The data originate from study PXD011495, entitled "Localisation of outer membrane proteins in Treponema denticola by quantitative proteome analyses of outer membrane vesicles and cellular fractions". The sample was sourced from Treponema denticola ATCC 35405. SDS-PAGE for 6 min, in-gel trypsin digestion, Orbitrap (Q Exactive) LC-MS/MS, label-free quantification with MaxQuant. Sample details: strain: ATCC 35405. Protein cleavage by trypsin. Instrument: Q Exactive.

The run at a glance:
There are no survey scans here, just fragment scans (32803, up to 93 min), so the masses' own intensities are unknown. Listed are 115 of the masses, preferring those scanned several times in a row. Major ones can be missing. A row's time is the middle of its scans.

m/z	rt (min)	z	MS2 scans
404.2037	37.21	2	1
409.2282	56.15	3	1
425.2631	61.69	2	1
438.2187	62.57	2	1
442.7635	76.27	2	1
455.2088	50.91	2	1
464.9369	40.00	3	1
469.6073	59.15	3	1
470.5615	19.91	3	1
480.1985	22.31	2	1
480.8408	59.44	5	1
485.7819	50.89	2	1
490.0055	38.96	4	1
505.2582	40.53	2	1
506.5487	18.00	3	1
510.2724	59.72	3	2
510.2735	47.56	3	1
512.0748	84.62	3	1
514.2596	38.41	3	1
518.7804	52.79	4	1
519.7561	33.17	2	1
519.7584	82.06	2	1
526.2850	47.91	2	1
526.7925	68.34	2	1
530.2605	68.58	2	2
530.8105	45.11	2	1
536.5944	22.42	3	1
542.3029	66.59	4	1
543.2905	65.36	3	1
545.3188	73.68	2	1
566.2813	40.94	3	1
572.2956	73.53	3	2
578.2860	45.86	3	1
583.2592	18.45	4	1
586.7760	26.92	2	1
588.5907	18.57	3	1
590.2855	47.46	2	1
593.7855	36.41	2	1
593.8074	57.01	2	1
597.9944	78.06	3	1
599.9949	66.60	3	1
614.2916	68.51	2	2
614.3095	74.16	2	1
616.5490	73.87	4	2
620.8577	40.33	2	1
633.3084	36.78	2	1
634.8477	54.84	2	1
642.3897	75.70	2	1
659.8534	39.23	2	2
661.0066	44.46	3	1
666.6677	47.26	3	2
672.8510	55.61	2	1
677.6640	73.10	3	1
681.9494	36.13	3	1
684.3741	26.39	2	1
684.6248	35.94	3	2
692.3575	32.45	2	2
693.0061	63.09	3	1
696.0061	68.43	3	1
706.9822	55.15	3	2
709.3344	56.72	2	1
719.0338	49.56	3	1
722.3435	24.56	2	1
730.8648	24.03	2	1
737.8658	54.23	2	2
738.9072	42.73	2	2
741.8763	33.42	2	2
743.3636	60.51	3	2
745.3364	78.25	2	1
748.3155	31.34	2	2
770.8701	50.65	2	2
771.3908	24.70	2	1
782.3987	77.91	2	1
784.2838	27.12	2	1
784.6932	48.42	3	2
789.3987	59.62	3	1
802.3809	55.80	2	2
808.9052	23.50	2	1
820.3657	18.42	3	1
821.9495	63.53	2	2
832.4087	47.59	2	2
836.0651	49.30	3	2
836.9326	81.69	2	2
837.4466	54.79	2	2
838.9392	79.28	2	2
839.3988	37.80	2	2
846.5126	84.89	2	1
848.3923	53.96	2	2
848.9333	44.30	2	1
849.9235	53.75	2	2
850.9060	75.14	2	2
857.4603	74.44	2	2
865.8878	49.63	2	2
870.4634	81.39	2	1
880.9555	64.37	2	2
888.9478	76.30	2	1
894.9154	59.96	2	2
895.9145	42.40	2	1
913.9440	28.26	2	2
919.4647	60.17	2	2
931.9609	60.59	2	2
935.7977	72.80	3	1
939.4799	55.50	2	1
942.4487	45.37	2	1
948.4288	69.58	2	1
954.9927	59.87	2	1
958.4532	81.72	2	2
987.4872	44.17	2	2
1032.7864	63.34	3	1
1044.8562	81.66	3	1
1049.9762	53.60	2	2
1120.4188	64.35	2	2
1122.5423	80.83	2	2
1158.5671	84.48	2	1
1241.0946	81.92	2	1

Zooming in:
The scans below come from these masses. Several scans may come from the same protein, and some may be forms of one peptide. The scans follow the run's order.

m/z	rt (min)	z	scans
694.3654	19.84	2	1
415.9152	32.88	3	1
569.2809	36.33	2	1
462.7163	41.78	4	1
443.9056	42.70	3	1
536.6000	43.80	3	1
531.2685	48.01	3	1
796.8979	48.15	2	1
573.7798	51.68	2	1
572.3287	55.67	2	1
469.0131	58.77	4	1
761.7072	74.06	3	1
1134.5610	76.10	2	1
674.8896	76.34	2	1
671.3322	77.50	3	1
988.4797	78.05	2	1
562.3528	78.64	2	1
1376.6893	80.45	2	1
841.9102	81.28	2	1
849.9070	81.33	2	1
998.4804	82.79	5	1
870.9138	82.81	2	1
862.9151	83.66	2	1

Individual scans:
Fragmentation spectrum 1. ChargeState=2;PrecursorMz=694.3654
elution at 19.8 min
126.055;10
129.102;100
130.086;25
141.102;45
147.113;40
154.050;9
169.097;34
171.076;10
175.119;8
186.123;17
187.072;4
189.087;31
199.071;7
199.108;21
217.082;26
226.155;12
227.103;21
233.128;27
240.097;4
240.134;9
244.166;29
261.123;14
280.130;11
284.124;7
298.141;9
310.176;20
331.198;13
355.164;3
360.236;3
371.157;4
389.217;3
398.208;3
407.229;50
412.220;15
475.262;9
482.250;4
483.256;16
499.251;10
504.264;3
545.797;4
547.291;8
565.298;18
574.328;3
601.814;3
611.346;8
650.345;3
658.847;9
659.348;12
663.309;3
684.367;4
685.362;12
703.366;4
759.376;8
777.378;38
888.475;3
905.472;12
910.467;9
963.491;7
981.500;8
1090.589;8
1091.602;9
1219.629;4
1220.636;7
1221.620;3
Assignments: 147.113 = y1 | 310.176 = y2 | 407.229 = y3 | 565.298 = y5 | 777.378 = y7 | 905.472 = y8 | 1090.589 = y10 | 545.797 = y10(2+) | 1219.629 = y11 | 658.847 = y12(2+) | 169.097 = b2 | 298.141 = b3 | 355.164 = b4 | 483.256 = b5 | 611.346 = b6 | 412.220 = b8(2+) | 981.500 = b10 | 129.102 = y1-H2O | 130.086 = y1-NH3 | 389.217 = y3-H2O | 547.291 = y5-H2O | 280.130 = b3-H2O | 963.491 = b10-H2O | 482.250 = b10-H2O(2+) | 141.102 = a2 | 685.362 = prec-H2O(2+) | 186.123 = GK internal | 187.072 = EG internal | 199.108 = TP internal | 226.155 = KP internal | 227.103 = PE internal | 233.128 = PY-CO internal | 261.123 = PY internal | 284.124 = PEG internal | 371.157 = PDGT internal | 659.348 = y12(2+) iso1 | 1091.602 = y10 iso1
Best match: APEGKKPDGTPYK 99%
Protein: Chemotaxis protein CheY (cheY, F7IVK6)

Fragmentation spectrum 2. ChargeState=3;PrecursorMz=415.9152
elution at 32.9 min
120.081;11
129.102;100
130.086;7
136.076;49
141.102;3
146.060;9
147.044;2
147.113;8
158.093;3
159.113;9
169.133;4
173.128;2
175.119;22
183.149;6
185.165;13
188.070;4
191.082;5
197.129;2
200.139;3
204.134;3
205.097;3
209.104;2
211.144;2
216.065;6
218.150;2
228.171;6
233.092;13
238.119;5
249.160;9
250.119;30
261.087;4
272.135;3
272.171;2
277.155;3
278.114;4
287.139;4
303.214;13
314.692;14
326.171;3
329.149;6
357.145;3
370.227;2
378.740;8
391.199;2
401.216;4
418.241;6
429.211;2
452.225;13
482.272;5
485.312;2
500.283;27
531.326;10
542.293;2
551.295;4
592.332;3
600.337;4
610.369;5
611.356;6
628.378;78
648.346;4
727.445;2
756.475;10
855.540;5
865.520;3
Assignments: 147.113 = y1 | 303.214 = y2 | 418.241 = y3 | 531.326 = y4 | 628.378 = y5 | 314.692 = y5(2+) | 756.475 = y6 | 378.740 = y6(2+) | 855.540 = y7 | 278.114 = b2 | 391.199 = b3 | 129.102 = y1-H2O | 130.086 = y1-NH3 | 401.216 = y3-NH3 | 610.369 = y5-H2O | 611.356 = y5-NH3 | 370.227 = y6-NH3(2+) | 261.087 = b2-NH3 | 250.119 = a2 | 183.149 = PL-CO internal | 211.144 = PL internal | 228.171 = VK internal | 249.160 = YI-CO internal | 272.135 = DR internal | 277.155 = YI internal | 326.171 = PLD internal | 482.272 = PLDR internal | 136.076 = imm Y
Best match: NYIVKPLDRK 99%
Protein: Chemotaxis protein CheY (cheY, F7IVK6)

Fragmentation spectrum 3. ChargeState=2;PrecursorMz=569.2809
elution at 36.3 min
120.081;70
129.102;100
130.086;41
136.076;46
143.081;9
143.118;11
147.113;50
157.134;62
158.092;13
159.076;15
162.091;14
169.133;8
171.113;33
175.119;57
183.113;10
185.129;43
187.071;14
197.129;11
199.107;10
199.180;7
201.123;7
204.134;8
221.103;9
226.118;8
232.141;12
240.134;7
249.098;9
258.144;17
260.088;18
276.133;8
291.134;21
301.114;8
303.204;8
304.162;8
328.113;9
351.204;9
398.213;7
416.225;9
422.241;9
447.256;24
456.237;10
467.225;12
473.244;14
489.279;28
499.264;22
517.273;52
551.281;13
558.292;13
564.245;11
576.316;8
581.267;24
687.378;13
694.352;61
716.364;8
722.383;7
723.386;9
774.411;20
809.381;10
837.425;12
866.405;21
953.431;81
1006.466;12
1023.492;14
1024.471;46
Assignments: 175.119 = y1 | 304.162 = y2 | 467.225 = y3 | 581.267 = y4 | 694.352 = y5 | 809.381 = y6 | 866.405 = y7 | 953.431 = y8 | 1024.471 = y9 | 185.129 = b2 | 158.092 = y1-NH3 | 564.245 = y4-NH3 | 1006.466 = y9-H2O | 157.134 = a2 | 260.088 = SGD internal | 136.076 = imm Y
Best match: IASGDLNYER 99%
Protein: Uncharacterized protein (TDE_2598, Q73JH7)

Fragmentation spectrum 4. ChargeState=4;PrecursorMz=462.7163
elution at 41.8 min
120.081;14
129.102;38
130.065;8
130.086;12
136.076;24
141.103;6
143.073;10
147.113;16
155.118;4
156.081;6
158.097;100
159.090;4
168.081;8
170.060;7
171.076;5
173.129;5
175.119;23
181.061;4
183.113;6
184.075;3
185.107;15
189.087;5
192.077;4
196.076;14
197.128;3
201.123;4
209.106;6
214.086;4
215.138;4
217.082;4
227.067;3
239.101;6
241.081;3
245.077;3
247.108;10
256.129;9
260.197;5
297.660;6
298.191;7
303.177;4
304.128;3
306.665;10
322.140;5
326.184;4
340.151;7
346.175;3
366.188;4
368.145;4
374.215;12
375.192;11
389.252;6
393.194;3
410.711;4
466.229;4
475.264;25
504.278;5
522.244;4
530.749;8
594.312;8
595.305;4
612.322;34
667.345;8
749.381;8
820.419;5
Assignments: none
Best match: no reliable match

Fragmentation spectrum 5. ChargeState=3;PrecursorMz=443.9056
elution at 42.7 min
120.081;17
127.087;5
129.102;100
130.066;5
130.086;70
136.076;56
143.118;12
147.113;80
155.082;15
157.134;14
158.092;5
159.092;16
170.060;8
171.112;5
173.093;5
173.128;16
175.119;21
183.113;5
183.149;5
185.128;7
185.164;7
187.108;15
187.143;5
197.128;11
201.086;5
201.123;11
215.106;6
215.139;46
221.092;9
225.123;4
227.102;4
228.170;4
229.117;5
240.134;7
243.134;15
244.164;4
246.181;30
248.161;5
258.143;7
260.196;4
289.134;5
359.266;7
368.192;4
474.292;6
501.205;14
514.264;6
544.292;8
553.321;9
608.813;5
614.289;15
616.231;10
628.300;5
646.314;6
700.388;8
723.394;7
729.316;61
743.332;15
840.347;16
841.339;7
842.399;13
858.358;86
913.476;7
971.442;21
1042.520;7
Assignments: 147.113 = y1 | 260.196 = y2 | 359.266 = y3 | 544.292 = y10(2+) | 243.134 = b2 | 514.264 = b4 | 842.399 = b8 | 971.442 = b9 | 129.102 = y1-H2O | 130.086 = y1-NH3 | 225.123 = b2-H2O | 215.139 = a2
Best match: EIRDPSSGEVIK 90%
Protein: Penicillin-binding protein (TDE_1352, Q73N04)

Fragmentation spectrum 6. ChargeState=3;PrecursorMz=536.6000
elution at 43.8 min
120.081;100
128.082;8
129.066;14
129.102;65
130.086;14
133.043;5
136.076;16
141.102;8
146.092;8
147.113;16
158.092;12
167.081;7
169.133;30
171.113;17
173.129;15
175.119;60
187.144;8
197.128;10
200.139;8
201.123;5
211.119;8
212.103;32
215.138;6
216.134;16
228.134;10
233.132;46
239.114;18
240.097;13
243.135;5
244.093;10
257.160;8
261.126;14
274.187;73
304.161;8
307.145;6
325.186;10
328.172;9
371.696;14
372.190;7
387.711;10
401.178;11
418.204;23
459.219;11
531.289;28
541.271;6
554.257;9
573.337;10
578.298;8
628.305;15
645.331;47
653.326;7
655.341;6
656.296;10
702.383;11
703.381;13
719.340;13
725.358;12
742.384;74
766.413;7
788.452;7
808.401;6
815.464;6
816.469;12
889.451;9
Assignments: 175.119 = y1 | 304.161 = y2 | 418.204 = y3 | 531.289 = y4 | 645.331 = y5 | 742.384 = y6 | 371.696 = y6(2+) | 889.451 = y7 | 261.126 = b2 | 719.340 = b6 | 158.092 = y1-NH3 | 401.178 = y3-NH3 | 628.305 = y5-NH3 | 725.358 = y6-NH3 | 197.128 = b2-CH4SO | 655.341 = b6-CH4SO | 233.132 = a2 | 173.129 = IS-CO internal | 200.139 = NI-CO internal | 201.123 = IS internal | 212.103 = PN internal | 216.134 = SK internal | 228.134 = NI internal | 244.093 = QD internal | 257.160 = KQ internal | 325.186 = PNI internal | 372.190 = KQD internal | 459.219 = SKQD internal | 120.081 = imm F
Best match: M[Oxidation]ISKQDFPNINER 99%
Protein: Chemotaxis protein CheY (cheY, F7IVK6)

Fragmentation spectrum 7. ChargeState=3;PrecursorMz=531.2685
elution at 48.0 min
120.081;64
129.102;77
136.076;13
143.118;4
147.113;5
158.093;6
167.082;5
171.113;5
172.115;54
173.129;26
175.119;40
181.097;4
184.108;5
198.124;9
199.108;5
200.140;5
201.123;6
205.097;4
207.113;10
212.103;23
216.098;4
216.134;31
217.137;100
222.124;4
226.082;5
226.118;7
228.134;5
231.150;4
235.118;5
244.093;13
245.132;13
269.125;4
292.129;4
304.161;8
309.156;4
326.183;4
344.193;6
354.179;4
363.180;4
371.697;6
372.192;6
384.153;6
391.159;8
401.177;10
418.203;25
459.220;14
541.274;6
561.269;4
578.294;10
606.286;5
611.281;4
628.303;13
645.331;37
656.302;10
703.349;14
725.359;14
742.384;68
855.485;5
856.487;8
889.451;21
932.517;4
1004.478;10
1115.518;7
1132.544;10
Relative to scan 6, the neutral mass is about 15.99 Da lighter. Shared peaks include that scan's y1, y2, y3, y5, y6, y6(2+) and y7. Moved by the same mass: scan 6's b2 to 245.132, b6 to 703.349.
Assignments: 175.119 = y1 | 304.161 = y2 | 418.203 = y3 | 645.331 = y5 | 742.384 = y6 | 371.697 = y6(2+) | 889.451 = y7 | 1004.478 = y8 | 1132.544 = y9 | 245.132 = b2 | 703.349 = b6 | 158.093 = y1-NH3 | 401.177 = y3-NH3 | 628.303 = y5-NH3 | 725.359 = y6-NH3 | 363.180 = y6-NH3(2+) | 1115.518 = y9-NH3 | 217.137 = a2 | 173.129 = IS-CO internal | 184.108 = PN-CO internal | 198.124 = SK-H2O internal | 200.140 = NI-CO internal | 201.123 = IS internal | 212.103 = PN internal | 216.098 = QD-CO internal | 216.134 = SK internal | 228.134 = NI internal | 244.093 = QD internal | 326.183 = SKQ-H2O internal | 344.193 = SKQ internal | 391.159 = QDF internal | 459.220 = SKQD internal | 120.081 = imm F
Best match: MISKQDFPNINER 99%
Protein: Chemotaxis protein CheY (cheY, F7IVK6)

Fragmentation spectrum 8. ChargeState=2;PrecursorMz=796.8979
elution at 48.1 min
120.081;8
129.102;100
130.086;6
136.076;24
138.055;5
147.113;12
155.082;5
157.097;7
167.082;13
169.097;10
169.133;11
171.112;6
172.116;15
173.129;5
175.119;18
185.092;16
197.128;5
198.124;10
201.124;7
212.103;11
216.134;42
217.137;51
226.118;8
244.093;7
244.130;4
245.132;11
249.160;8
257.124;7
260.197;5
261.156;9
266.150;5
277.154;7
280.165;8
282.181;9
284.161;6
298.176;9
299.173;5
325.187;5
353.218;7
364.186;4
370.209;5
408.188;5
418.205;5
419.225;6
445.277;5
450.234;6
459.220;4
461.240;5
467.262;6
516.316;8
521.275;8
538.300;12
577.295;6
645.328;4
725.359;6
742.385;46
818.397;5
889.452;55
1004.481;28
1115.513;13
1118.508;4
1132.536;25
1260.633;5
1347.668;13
Assignments: 175.119 = y1 | 418.205 = y3 | 645.328 = y5 | 742.385 = y6 | 889.452 = y7 | 1004.481 = y8 | 1132.536 = y9 | 1260.633 = y10 | 1347.668 = y11 | 245.132 = b2 | 725.359 = y6-NH3 | 1115.513 = y9-NH3 | 217.137 = a2 | 325.187 = PNI internal | 459.220 = SKQD internal | 120.081 = imm F
Best match: MISKQDFPNINER as its M+1 isotope 99%
Protein: Chemotaxis protein CheY (cheY, F7IVK6)

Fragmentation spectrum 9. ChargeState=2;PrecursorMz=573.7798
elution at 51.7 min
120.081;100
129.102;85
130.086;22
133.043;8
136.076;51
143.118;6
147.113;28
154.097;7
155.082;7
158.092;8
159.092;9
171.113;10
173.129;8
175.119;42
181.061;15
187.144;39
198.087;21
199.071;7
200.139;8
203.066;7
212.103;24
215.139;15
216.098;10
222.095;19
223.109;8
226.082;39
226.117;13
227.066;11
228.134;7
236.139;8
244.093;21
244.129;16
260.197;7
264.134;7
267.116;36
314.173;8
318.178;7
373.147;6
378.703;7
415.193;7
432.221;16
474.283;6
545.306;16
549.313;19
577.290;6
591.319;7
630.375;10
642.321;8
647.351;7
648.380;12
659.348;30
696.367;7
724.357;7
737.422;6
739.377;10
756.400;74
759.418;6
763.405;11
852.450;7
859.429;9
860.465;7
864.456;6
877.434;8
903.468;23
Assignments: 175.119 = y1 | 318.178 = y2 | 432.221 = y3 | 545.306 = y4 | 659.348 = y5 | 756.400 = y6 | 378.703 = y6(2+) | 903.468 = y7 | 244.093 = b2 | 158.092 = y1-NH3 | 415.193 = y3-NH3 | 642.321 = y5-NH3 | 739.377 = y6-NH3 | 226.082 = b2-H2O | 227.066 = b2-NH3 | 373.147 = b3-H2O | 216.098 = a2 | 200.139 = NI-CO internal | 212.103 = PN internal | 228.134 = NI internal | 120.081 = imm F
Best match: QDFPNINE[Methyl]R 90%
Protein: Chemotaxis protein CheY (cheY, F7IVK6)

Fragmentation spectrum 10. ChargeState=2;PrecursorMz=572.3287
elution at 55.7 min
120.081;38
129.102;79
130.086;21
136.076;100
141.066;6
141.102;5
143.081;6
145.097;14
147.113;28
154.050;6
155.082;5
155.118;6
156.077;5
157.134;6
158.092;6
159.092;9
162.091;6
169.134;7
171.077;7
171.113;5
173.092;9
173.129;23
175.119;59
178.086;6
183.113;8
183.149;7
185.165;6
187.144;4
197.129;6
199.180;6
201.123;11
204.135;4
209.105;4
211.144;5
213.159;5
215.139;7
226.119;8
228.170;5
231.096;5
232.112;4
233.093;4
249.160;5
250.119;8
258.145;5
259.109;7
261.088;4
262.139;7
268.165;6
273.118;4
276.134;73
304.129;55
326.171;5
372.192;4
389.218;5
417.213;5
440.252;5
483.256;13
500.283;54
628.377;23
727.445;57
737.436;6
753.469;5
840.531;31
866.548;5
Assignments: 175.119 = y1 | 500.283 = y4 | 628.377 = y5 | 727.445 = y6 | 840.531 = y7 | 141.066 = b1 | 304.129 = b2 | 417.213 = b3 | 158.092 = y1-NH3 | 273.118 = y2-NH3 | 483.256 = y4-NH3 | 276.134 = a2 | 389.218 = a3 | 183.149 = PL-CO internal | 185.165 = IV-CO internal | 211.144 = PL internal | 213.159 = IV internal | 228.170 = VK internal | 326.171 = PLD internal | 136.076 = imm Y
Best match: [Delta:H(2)C(2)]-NYIVKPLDR 90%
Protein: Chemotaxis protein CheY (cheY, F7IVK6)

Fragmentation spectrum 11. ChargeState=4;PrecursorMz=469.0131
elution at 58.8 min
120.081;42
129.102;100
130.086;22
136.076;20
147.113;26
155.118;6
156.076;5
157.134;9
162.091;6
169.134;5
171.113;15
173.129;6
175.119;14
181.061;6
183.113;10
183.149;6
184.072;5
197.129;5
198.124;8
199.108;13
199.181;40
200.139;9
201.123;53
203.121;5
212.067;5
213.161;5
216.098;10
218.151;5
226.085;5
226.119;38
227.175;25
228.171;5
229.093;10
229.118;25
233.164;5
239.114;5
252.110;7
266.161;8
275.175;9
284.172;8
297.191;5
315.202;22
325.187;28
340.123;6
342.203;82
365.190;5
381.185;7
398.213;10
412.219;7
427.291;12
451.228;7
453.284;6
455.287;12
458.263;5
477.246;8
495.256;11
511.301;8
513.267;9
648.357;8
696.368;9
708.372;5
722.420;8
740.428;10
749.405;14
Assignments: 147.113 = y1 | 284.172 = y2 | 398.213 = y3 | 511.301 = y4 | 648.357 = y5 | 749.405 = y6 | 227.175 = b2 | 342.203 = b3 | 455.287 = b4 | 129.102 = y1-H2O | 130.086 = y1-NH3 | 266.161 = y2-H2O | 381.185 = y3-NH3 | 199.181 = a2 | 427.291 = a4 | 365.190 = HLN internal
Best match: IIDLISQNNITHLNHK 99%
Protein: Sugar 3,4-ketoisomerase QdtA cupin domain-containing protein (TDE_1424, Q73MT3)

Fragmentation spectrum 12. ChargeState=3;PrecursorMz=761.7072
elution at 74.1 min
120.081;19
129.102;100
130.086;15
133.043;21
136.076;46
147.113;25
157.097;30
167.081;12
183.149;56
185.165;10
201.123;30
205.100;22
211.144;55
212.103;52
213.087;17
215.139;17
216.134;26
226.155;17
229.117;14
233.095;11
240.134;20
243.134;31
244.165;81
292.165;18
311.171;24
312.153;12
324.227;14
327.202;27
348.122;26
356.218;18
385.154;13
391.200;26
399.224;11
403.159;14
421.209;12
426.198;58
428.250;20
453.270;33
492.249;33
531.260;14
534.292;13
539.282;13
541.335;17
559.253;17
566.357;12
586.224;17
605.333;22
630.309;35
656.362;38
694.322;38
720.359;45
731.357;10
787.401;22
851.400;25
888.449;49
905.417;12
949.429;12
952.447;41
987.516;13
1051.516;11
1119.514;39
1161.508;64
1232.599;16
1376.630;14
Assignments: 147.113 = y1 | 244.165 = y2 | 391.200 = y3 | 492.249 = y4 | 605.333 = y5 | 720.359 = y6 | 851.400 = y7 | 952.447 = y8 | 1051.516 = y9 | 292.165 = b2 | 421.209 = b3 | 534.292 = b4 | 694.322 = b5 | 905.417 = b7 | 1119.514 = b9 | 1232.599 = b10 | 129.102 = y1-H2O | 130.086 = y1-NH3 | 226.155 = y2-H2O | 327.202 = y3-CH4SO | 428.250 = y4-CH4SO | 541.335 = y5-CH4SO | 656.362 = y6-CH4SO | 787.401 = y7-CH4SO | 888.449 = y8-CH4SO | 987.516 = y9-CH4SO | 311.171 = PNV internal | 348.122 = TMD internal | 426.198 = PNVD internal | 531.260 = KELC[Carbamidomethyl] internal | 539.282 = PNVDL internal | 133.043 = imm C(cam) | 136.076 = imm Y
Best match: YKELC[Carbamidomethyl]PNVDLVTMDITM[Oxidation]PK 99%
Protein: Chemotaxis protein CheY (cheY, F7IVK6)

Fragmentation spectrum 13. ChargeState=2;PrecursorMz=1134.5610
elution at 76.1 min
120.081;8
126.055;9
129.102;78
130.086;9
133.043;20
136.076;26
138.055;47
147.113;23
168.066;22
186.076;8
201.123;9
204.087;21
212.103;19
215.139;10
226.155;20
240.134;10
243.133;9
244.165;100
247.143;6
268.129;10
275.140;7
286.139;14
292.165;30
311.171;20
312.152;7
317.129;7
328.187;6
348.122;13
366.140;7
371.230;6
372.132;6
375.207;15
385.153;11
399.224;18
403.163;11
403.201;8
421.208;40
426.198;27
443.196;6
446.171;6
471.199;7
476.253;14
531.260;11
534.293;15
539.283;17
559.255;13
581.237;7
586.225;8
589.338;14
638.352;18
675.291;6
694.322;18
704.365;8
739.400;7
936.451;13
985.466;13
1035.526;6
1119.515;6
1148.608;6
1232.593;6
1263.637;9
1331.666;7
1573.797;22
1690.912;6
Assignments: 147.113 = y1 | 244.165 = y2 | 375.207 = y3 | 476.253 = y4 | 589.338 = y5 | 704.365 = y6 | 936.451 = y8 | 1035.526 = y9 | 1148.608 = y10 | 1263.637 = y11 | 1573.797 = y14 | 292.165 = b2 | 421.208 = b3 | 534.293 = b4 | 694.322 = b5 | 1119.515 = b9 | 1232.593 = b10 | 1331.666 = b11 | 129.102 = y1-H2O | 130.086 = y1-NH3 | 226.155 = y2-H2O | 275.140 = b2-NH3 | 403.201 = b3-H2O | 201.123 = VT internal | 212.103 = PN internal | 215.139 = IT internal | 243.133 = EL internal | 311.171 = PNV internal | 328.187 = VDL internal | 348.122 = TMD internal | 371.230 = KEL internal | 372.132 = C[Carbamidomethyl]PN internal | 385.153 = ELC[Carbamidomethyl]-H2O internal | 403.163 = ELC[Carbamidomethyl] internal | 426.198 = PNVD internal | 471.199 = C[Carbamidomethyl]PNV internal | 531.260 = KELC[Carbamidomethyl] internal | 539.283 = PNVDL internal | 638.352 = PNVDLV internal | 133.043 = imm C(cam) | 136.076 = imm Y
Best match: YKELC[Carbamidomethyl]PNVDLVTMDITMPK as its M+1 isotope 99%
Protein: Chemotaxis protein CheY (cheY, F7IVK6)

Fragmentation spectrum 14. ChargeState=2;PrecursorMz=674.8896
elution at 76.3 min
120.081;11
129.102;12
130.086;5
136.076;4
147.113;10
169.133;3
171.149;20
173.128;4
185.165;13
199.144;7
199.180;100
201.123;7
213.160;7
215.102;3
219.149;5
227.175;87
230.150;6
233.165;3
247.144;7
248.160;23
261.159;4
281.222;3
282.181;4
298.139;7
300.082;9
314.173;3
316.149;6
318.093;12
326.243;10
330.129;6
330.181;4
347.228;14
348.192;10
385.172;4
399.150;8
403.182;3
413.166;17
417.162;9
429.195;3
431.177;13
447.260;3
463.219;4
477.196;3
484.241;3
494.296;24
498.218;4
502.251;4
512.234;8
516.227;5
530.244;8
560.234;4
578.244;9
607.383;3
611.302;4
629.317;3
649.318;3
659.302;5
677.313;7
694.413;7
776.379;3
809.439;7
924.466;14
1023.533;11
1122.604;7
Assignments: 147.113 = y1 | 248.160 = y2 | 347.228 = y3 | 494.296 = y4 | 607.383 = y5 | 694.413 = y6 | 809.439 = y7 | 924.466 = y8 | 1023.533 = y9 | 1122.604 = y10 | 227.175 = b2 | 326.243 = b3 | 129.102 = y1-H2O | 130.086 = y1-NH3 | 230.150 = y2-H2O | 199.180 = a2 | 171.149 = VV-CO internal | 173.128 = SI-CO internal | 185.165 = LV-CO internal | 199.144 = VV internal | 201.123 = SI internal | 213.160 = LV internal | 215.102 = VD internal | 219.149 = FV-CO internal | 233.165 = IF-CO internal | 247.144 = FV internal | 261.159 = IF internal | 298.139 = DSI-H2O internal | 300.082 = DDS-H2O internal | 314.173 = VVD internal | 316.149 = DSI internal | 318.093 = DDS internal | 330.129 = VDD internal | 330.181 = SIF-H2O internal | 348.192 = SIF internal | 417.162 = VDDS internal | 429.195 = VVDD internal | 431.177 = DDSI internal | 447.260 = SIFV internal | 463.219 = DSIF internal | 120.081 = imm F
Best match: ILVVDDSIFVTK 99%
Protein: Chemotaxis protein CheY (cheY, F7IVK6)

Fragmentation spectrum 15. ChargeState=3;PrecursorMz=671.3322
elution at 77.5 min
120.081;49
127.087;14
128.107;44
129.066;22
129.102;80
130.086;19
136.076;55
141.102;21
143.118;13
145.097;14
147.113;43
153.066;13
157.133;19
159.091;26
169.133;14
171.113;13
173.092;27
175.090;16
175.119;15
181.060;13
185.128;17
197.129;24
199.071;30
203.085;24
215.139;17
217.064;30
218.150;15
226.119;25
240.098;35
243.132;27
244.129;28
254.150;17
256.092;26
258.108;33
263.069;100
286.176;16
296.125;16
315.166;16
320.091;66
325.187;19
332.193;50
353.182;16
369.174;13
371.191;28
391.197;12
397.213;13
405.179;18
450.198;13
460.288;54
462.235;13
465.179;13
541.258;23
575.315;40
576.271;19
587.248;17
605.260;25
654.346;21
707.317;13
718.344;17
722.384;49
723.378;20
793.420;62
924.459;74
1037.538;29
Assignments: 147.113 = y1 | 218.150 = y2 | 332.193 = y3 | 460.288 = y4 | 575.315 = y5 | 722.384 = y6 | 793.420 = y7 | 397.213 = y7(2+) | 924.459 = y8 | 1037.538 = y9 | 263.069 = b2 | 320.091 = b3 | 605.260 = b6 | 718.344 = b7 | 129.102 = y1-H2O | 130.086 = y1-NH3 | 315.166 = y3-NH3 | 353.182 = y6-NH3(2+) | 199.071 = b2-CH4SO | 256.092 = b3-CH4SO | 369.174 = b4-CH4SO | 541.258 = b6-CH4SO | 587.248 = b6-H2O | 654.346 = b7-CH4SO | 143.118 = GL-CO internal | 145.097 = TA-CO internal | 157.133 = AL-CO internal | 171.113 = GL internal | 173.092 = TA internal | 175.090 = MA-CO internal | 185.128 = AL internal | 197.129 = LT-H2O internal | 203.085 = MA internal | 215.139 = LT internal | 240.098 = EQ-H2O internal | 243.132 = LE internal | 244.129 = DK internal | 258.108 = EQ internal | 286.176 = LTA internal | 371.191 = LEQ internal | 391.197 = FDK internal | 462.235 = AFDK internal | 465.179 = MAFD internal | 120.081 = imm F
Best match: M[Oxidation]DGLTALEQIMAFDKNAK 99%
Protein: Chemotaxis protein CheY (cheY, F7IVK6)

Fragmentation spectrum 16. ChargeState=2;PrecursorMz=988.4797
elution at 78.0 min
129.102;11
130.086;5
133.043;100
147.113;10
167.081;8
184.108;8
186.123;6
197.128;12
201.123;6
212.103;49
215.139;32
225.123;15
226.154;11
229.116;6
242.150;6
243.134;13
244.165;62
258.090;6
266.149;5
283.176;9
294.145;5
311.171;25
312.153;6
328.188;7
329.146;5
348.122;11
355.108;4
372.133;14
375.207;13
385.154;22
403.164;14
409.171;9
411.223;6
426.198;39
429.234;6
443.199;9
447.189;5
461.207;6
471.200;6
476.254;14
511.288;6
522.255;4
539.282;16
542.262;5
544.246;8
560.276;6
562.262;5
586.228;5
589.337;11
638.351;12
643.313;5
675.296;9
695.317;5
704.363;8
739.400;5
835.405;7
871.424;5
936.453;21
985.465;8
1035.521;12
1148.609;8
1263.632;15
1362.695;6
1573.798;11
Assignments: 147.113 = y1 | 244.165 = y2 | 375.207 = y3 | 476.254 = y4 | 589.337 = y5 | 704.363 = y6 | 835.405 = y7 | 936.453 = y8 | 1035.521 = y9 | 1148.609 = y10 | 1263.632 = y11 | 1362.695 = y12 | 1573.798 = y14 | 243.134 = b2 | 403.164 = b3 | 129.102 = y1-H2O | 130.086 = y1-NH3 | 226.154 = y2-H2O | 225.123 = b2-H2O | 385.154 = b3-H2O | 695.317 = b6-H2O | 215.139 = a2 | 311.171 = PNV internal | 328.188 = VDL internal | 329.146 = NVD internal | 348.122 = TMD internal | 372.133 = C[Carbamidomethyl]PN internal | 426.198 = PNVD internal | 429.234 = DLVT internal | 447.189 = VTMD internal | 461.207 = TMDI internal | 471.200 = C[Carbamidomethyl]PNV internal | 539.282 = PNVDL internal | 638.351 = PNVDLV internal | 133.043 = imm C(cam)
Best match: ELC[Carbamidomethyl]PNVDLVTMDITMPK 99%
Protein: Chemotaxis protein CheY (cheY, F7IVK6)

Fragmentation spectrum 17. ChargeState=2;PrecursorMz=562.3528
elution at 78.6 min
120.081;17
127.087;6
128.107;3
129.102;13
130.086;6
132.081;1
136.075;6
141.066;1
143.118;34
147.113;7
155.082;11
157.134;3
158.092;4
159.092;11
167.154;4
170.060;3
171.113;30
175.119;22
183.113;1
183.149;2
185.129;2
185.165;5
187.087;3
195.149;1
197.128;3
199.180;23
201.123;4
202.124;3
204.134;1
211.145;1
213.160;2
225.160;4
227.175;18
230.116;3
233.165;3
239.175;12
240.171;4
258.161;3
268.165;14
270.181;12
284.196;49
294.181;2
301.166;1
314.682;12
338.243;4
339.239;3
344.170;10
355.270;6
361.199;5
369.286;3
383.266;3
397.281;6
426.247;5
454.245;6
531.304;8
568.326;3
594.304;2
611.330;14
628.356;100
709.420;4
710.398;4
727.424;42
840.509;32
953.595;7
Assignments: 175.119 = y1 | 361.199 = y2 | 531.304 = y4 | 628.356 = y5 | 314.682 = y5(2+) | 727.424 = y6 | 840.509 = y7 | 953.595 = y8 | 171.113 = b2 | 284.196 = b3 | 397.281 = b4 | 158.092 = y1-NH3 | 344.170 = y2-NH3 | 611.330 = y5-NH3 | 710.398 = y6-NH3 | 143.118 = a2 | 369.286 = a4 | 127.087 = PG-CO internal | 155.082 = PG internal | 185.165 = IV-CO internal | 197.128 = VP internal | 199.180 = LL-CO internal | 213.160 = IV internal | 227.175 = LL internal | 268.165 = PGI internal | 454.245 = PGIW internal | 159.092 = imm W
Best match: GLLIVPGIWR 99%
Protein: Sugar 3,4-ketoisomerase QdtA cupin domain-containing protein (TDE_1424, Q73MT3)

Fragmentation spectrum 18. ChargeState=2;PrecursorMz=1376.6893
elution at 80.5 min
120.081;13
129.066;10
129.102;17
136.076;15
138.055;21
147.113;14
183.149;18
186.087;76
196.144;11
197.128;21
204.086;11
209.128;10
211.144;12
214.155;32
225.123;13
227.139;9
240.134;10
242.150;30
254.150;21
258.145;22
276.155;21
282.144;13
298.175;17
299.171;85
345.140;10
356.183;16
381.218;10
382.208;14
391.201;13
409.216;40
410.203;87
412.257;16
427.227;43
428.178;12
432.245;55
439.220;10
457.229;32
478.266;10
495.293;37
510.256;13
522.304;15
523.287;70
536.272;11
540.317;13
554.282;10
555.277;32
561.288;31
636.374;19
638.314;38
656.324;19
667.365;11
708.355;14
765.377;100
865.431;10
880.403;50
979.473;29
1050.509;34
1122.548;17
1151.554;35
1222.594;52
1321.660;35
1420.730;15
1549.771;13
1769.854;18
Assignments: 147.113 = y1 | 276.155 = y2 | 432.245 = y4 | 561.288 = y5 | 708.355 = y6 | 765.377 = y7 | 880.403 = y8 | 979.473 = y9 | 1050.509 = y10 | 1151.554 = y11 | 1222.594 = y12 | 1321.660 = y13 | 1420.730 = y14 | 1549.771 = y15 | 1769.854 = y17 | 242.150 = b2 | 299.171 = b3 | 427.227 = b4 | 540.317 = b5 | 129.102 = y1-H2O | 258.145 = y2-H2O | 225.123 = b2-NH3 | 282.144 = b3-NH3 | 409.216 = b4-H2O | 410.203 = b4-NH3 | 522.304 = b5-H2O | 523.287 = b5-NH3 | 636.374 = b6-NH3 | 214.155 = a2 | 186.087 = GQ internal | 412.257 = IGQI internal | 120.081 = imm F | 136.076 = imm Y
Best match: QIGQILNSEGYEVVATAVDGFEGVEK 99%
Protein: Chemotaxis protein CheY (cheY, F7IVK6)

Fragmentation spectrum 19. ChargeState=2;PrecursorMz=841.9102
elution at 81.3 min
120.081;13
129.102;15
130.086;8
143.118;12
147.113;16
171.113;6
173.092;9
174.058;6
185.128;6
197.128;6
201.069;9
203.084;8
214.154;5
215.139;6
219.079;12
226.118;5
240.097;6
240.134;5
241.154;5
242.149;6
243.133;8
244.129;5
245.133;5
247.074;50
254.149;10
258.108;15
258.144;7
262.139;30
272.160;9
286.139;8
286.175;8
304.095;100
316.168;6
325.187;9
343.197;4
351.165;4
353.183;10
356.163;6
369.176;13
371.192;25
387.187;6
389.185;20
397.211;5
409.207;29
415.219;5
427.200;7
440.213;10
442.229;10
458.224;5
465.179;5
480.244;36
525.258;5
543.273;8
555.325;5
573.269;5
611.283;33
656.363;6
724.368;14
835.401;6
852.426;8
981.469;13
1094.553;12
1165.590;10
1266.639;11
Assignments: 147.113 = y1 | 262.139 = y2 | 409.207 = y3 | 480.244 = y4 | 611.283 = y5 | 724.368 = y6 | 852.426 = y7 | 981.469 = y8 | 1094.553 = y9 | 1165.590 = y10 | 1266.639 = y11 | 247.074 = b2 | 304.095 = b3 | 129.102 = y1-H2O | 130.086 = y1-NH3 | 244.129 = y2-H2O | 835.401 = y7-NH3 | 219.079 = a2 | 143.118 = GL-CO internal | 171.113 = GL internal | 173.092 = TA internal | 185.128 = AL internal | 197.128 = LT-H2O internal | 203.084 = MA internal | 214.154 = QI-CO internal | 215.139 = LT internal | 240.097 = EQ-H2O internal | 242.149 = QI internal | 243.133 = LE internal | 245.133 = IM internal | 254.149 = GLT-H2O internal | 258.108 = EQ internal | 272.160 = GLT internal | 286.139 = DGL internal | 286.175 = LTA internal | 316.168 = IMA internal | 343.197 = GLTA internal | 353.183 = LEQ-H2O internal | 371.192 = LEQ internal | 387.187 = DGLT internal | 415.219 = TALE internal | 442.229 = ALEQ internal | 465.179 = MAFD internal | 120.081 = imm F
Best match: MDGLTALEQIMAFDK 99%
Protein: Chemotaxis protein CheY (cheY, F7IVK6)

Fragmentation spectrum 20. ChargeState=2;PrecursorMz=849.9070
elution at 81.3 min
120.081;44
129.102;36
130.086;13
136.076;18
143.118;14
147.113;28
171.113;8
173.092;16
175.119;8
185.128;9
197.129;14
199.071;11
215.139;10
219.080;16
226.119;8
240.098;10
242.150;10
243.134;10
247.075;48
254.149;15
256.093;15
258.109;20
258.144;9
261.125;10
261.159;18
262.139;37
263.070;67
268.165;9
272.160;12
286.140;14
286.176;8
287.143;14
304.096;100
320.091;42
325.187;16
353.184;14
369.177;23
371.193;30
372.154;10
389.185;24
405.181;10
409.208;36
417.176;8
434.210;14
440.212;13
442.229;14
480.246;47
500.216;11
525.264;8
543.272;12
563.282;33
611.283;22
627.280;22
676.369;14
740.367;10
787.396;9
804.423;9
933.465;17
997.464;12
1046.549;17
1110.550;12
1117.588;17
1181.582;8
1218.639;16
Relative to scan 19, this peptide measures about 15.99 Da heavier. Recurring here: scan 19's b2, b3, y1, y2, y3 and y4. Moved by the same mass: scan 19's y5 to 627.280, y6 to 740.367, y8 to 997.464, y9 to 1110.550, y10 to 1181.582.
Assignments: 147.113 = y1 | 262.139 = y2 | 409.208 = y3 | 480.246 = y4 | 627.280 = y5 | 740.367 = y6 | 997.464 = y8 | 1110.550 = y9 | 1181.582 = y10 | 247.075 = b2 | 304.096 = b3 | 417.176 = b4 | 129.102 = y1-H2O | 130.086 = y1-NH3 | 563.282 = y5-CH4SO | 676.369 = y6-CH4SO | 804.423 = y7-CH4SO | 933.465 = y8-CH4SO | 1046.549 = y9-CH4SO | 1117.588 = y10-CH4SO | 1218.639 = y11-CH4SO | 500.216 = b5-H2O | 219.080 = a2 | 389.185 = a4 | 254.149 = GLT-H2O internal | 268.165 = LTA-H2O internal | 272.160 = GLT internal | 286.140 = DGL internal | 286.176 = LTA internal | 353.184 = LEQ-H2O internal | 371.193 = LEQ internal | 442.229 = ALEQ internal | 120.081 = imm F
Best match: MDGLTALEQIM[Oxidation]AFDK 99%
Protein: Chemotaxis protein CheY (cheY, F7IVK6)

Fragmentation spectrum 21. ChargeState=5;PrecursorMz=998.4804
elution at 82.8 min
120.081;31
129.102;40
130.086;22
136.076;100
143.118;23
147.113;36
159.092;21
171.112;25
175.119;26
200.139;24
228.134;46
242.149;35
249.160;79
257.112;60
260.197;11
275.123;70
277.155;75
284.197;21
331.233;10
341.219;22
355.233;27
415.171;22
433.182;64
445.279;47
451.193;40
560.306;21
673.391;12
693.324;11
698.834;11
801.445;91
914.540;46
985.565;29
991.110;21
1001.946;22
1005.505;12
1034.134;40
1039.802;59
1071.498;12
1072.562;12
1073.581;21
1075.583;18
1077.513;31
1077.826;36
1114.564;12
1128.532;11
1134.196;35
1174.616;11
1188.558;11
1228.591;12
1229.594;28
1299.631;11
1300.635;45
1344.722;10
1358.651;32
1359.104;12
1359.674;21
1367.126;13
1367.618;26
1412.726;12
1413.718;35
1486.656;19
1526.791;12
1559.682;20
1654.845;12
Assignments: none
Best match: no confident match

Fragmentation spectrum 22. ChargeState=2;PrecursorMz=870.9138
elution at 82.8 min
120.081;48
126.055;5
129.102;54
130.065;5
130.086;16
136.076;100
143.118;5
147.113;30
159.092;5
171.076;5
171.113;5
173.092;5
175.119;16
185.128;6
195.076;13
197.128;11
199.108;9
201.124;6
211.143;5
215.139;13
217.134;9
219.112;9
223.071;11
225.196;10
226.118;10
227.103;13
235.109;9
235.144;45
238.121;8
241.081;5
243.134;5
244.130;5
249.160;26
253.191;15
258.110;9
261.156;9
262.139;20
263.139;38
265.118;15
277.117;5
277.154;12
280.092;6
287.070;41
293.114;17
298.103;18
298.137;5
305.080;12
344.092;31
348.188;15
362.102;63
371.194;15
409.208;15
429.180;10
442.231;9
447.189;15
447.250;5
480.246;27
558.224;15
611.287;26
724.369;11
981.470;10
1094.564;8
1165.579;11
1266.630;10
Against scan 20, this peptide measures about 42.01 Da heavier. Shared peaks include scan 20's y1, y2, y3 and y4.
Assignments: 147.113 = y1 | 262.139 = y2 | 409.208 = y3 | 480.246 = y4 | 611.287 = y5 | 724.369 = y6 | 981.470 = y8 | 1094.564 = y9 | 1165.579 = y10 | 1266.630 = y11 | 305.080 = b2 | 362.102 = b3 | 129.102 = y1-H2O | 130.086 = y1-NH3 | 244.130 = y2-H2O | 241.081 = b2-CH4SO | 287.070 = b2-H2O | 298.103 = b3-CH4SO | 344.092 = b3-H2O | 558.224 = b5-H2O | 371.194 = LEQ internal | 442.231 = ALEQ internal | 120.081 = imm F
Best match: [Acetyl]-M[Oxidation]DGLTALEQIMAFDK 80%
Protein: Chemotaxis protein CheY (cheY, F7IVK6), if the peptide is right

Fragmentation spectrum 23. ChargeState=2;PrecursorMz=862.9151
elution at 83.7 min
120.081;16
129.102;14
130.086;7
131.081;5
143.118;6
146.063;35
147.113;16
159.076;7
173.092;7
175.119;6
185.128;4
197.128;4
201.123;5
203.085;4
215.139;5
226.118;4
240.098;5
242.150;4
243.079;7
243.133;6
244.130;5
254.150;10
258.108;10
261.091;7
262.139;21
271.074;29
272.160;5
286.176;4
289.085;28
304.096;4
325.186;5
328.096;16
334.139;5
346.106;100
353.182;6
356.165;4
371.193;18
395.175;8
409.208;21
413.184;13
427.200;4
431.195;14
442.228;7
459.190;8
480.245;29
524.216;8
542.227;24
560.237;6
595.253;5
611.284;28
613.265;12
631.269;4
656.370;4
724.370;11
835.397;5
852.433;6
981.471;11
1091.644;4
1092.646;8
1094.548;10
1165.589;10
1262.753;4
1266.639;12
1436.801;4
Against scan 19, this peptide measures about 42.01 Da heavier. Recurring here: that scan's y4, y5, y6, y7, y8, y9, y10 and y11. Moved by the same mass: that scan's b2 to 289.085, b3 to 346.106.
Assignments: 147.113 = y1 | 262.139 = y2 | 409.208 = y3 | 480.245 = y4 | 611.284 = y5 | 724.370 = y6 | 852.433 = y7 | 981.471 = y8 | 1094.548 = y9 | 1165.589 = y10 | 1266.639 = y11 | 289.085 = b2 | 346.106 = b3 | 459.190 = b4 | 560.237 = b5 | 631.269 = b6 | 129.102 = y1-H2O | 130.086 = y1-NH3 | 244.130 = y2-H2O | 835.397 = y7-NH3 | 271.074 = b2-H2O | 328.096 = b3-H2O | 542.227 = b5-H2O | 613.265 = b6-H2O | 146.063 = a1 | 261.091 = a2 | 431.195 = a4 | 173.092 = TA internal | 185.128 = AL internal | 197.128 = LT-H2O internal | 203.085 = MA internal | 215.139 = LT internal | 240.098 = EQ-H2O internal | 242.150 = QI internal | 243.133 = LE internal | 254.150 = GLT-H2O internal | 258.108 = EQ internal | 272.160 = GLT internal | 286.176 = LTA internal | 334.139 = AFD internal | 353.182 = LEQ-H2O internal | 371.193 = LEQ internal | 442.228 = ALEQ internal | 120.081 = imm F
Best match: [Acetyl]-MDGLTALEQIMAFDK 80%
Protein: Chemotaxis protein CheY (cheY, F7IVK6), if the peptide is right

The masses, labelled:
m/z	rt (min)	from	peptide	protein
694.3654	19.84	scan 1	APEGKKPDGTPYK	cheY
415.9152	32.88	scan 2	NYIVKPLDRK	cheY
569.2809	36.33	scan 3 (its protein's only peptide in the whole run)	IASGDLNYER	Uncharacterized protein (Q73JH7) (rests on one peptide)
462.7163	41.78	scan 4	unlabelled	-
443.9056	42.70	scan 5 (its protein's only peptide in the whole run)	EIRDPSSGEVIK	Penicillin-binding protein (Q73N04) (rests on one peptide)
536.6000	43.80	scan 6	M[Oxidation]ISKQDFPNINER	cheY
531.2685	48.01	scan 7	MISKQDFPNINER	cheY
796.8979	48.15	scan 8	MISKQDFPNINER as its M+1 isotope	cheY
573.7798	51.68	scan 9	QDFPNINE[Methyl]R	cheY
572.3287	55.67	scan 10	[Delta:H(2)C(2)]-NYIVKPLDR	cheY
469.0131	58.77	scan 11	IIDLISQNNITHLNHK	Sugar 3,4-ketoisomerase QdtA cupin domain-containing protein (Q73MT3)
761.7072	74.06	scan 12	YKELC[Carbamidomethyl]PNVDLVTMDITM[Oxidation]PK	cheY
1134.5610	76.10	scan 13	YKELC[Carbamidomethyl]PNVDLVTMDITMPK as its M+1 isotope	cheY
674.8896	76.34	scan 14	ILVVDDSIFVTK	cheY
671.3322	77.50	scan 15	M[Oxidation]DGLTALEQIMAFDKNAK	cheY
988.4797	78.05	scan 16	ELC[Carbamidomethyl]PNVDLVTMDITMPK	cheY
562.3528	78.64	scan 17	GLLIVPGIWR	Sugar 3,4-ketoisomerase QdtA cupin domain-containing protein (Q73MT3)
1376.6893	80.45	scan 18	QIGQILNSEGYEVVATAVDGFEGVEK	cheY
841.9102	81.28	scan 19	MDGLTALEQIMAFDK	cheY
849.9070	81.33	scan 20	MDGLTALEQIM[Oxidation]AFDK	cheY
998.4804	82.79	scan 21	unlabelled	-
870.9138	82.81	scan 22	[Acetyl]-M[Oxidation]DGLTALEQIMAFDK (uncertain)	cheY, if the peptide is right
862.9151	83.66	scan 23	[Acetyl]-MDGLTALEQIMAFDK (uncertain)	cheY, if the peptide is right

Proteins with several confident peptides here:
- Scans 1, 2, 6, 7, 8, 9, 10, 12, 13, 14, 15, 16, 18, 19 and 20: 11 peptides of Chemotaxis protein CheY (cheY, F7IVK6). These scans cover residues 1-101 and 124-133 of its 146 residues. Scans 22 and 23 may belong here too.
- Scans 11 and 17: 2 peptides of Sugar 3,4-ketoisomerase QdtA cupin domain-containing protein (TDE_1424, Q73MT3). These scans cover residues 10-25 and 87-96 of its 138 residues.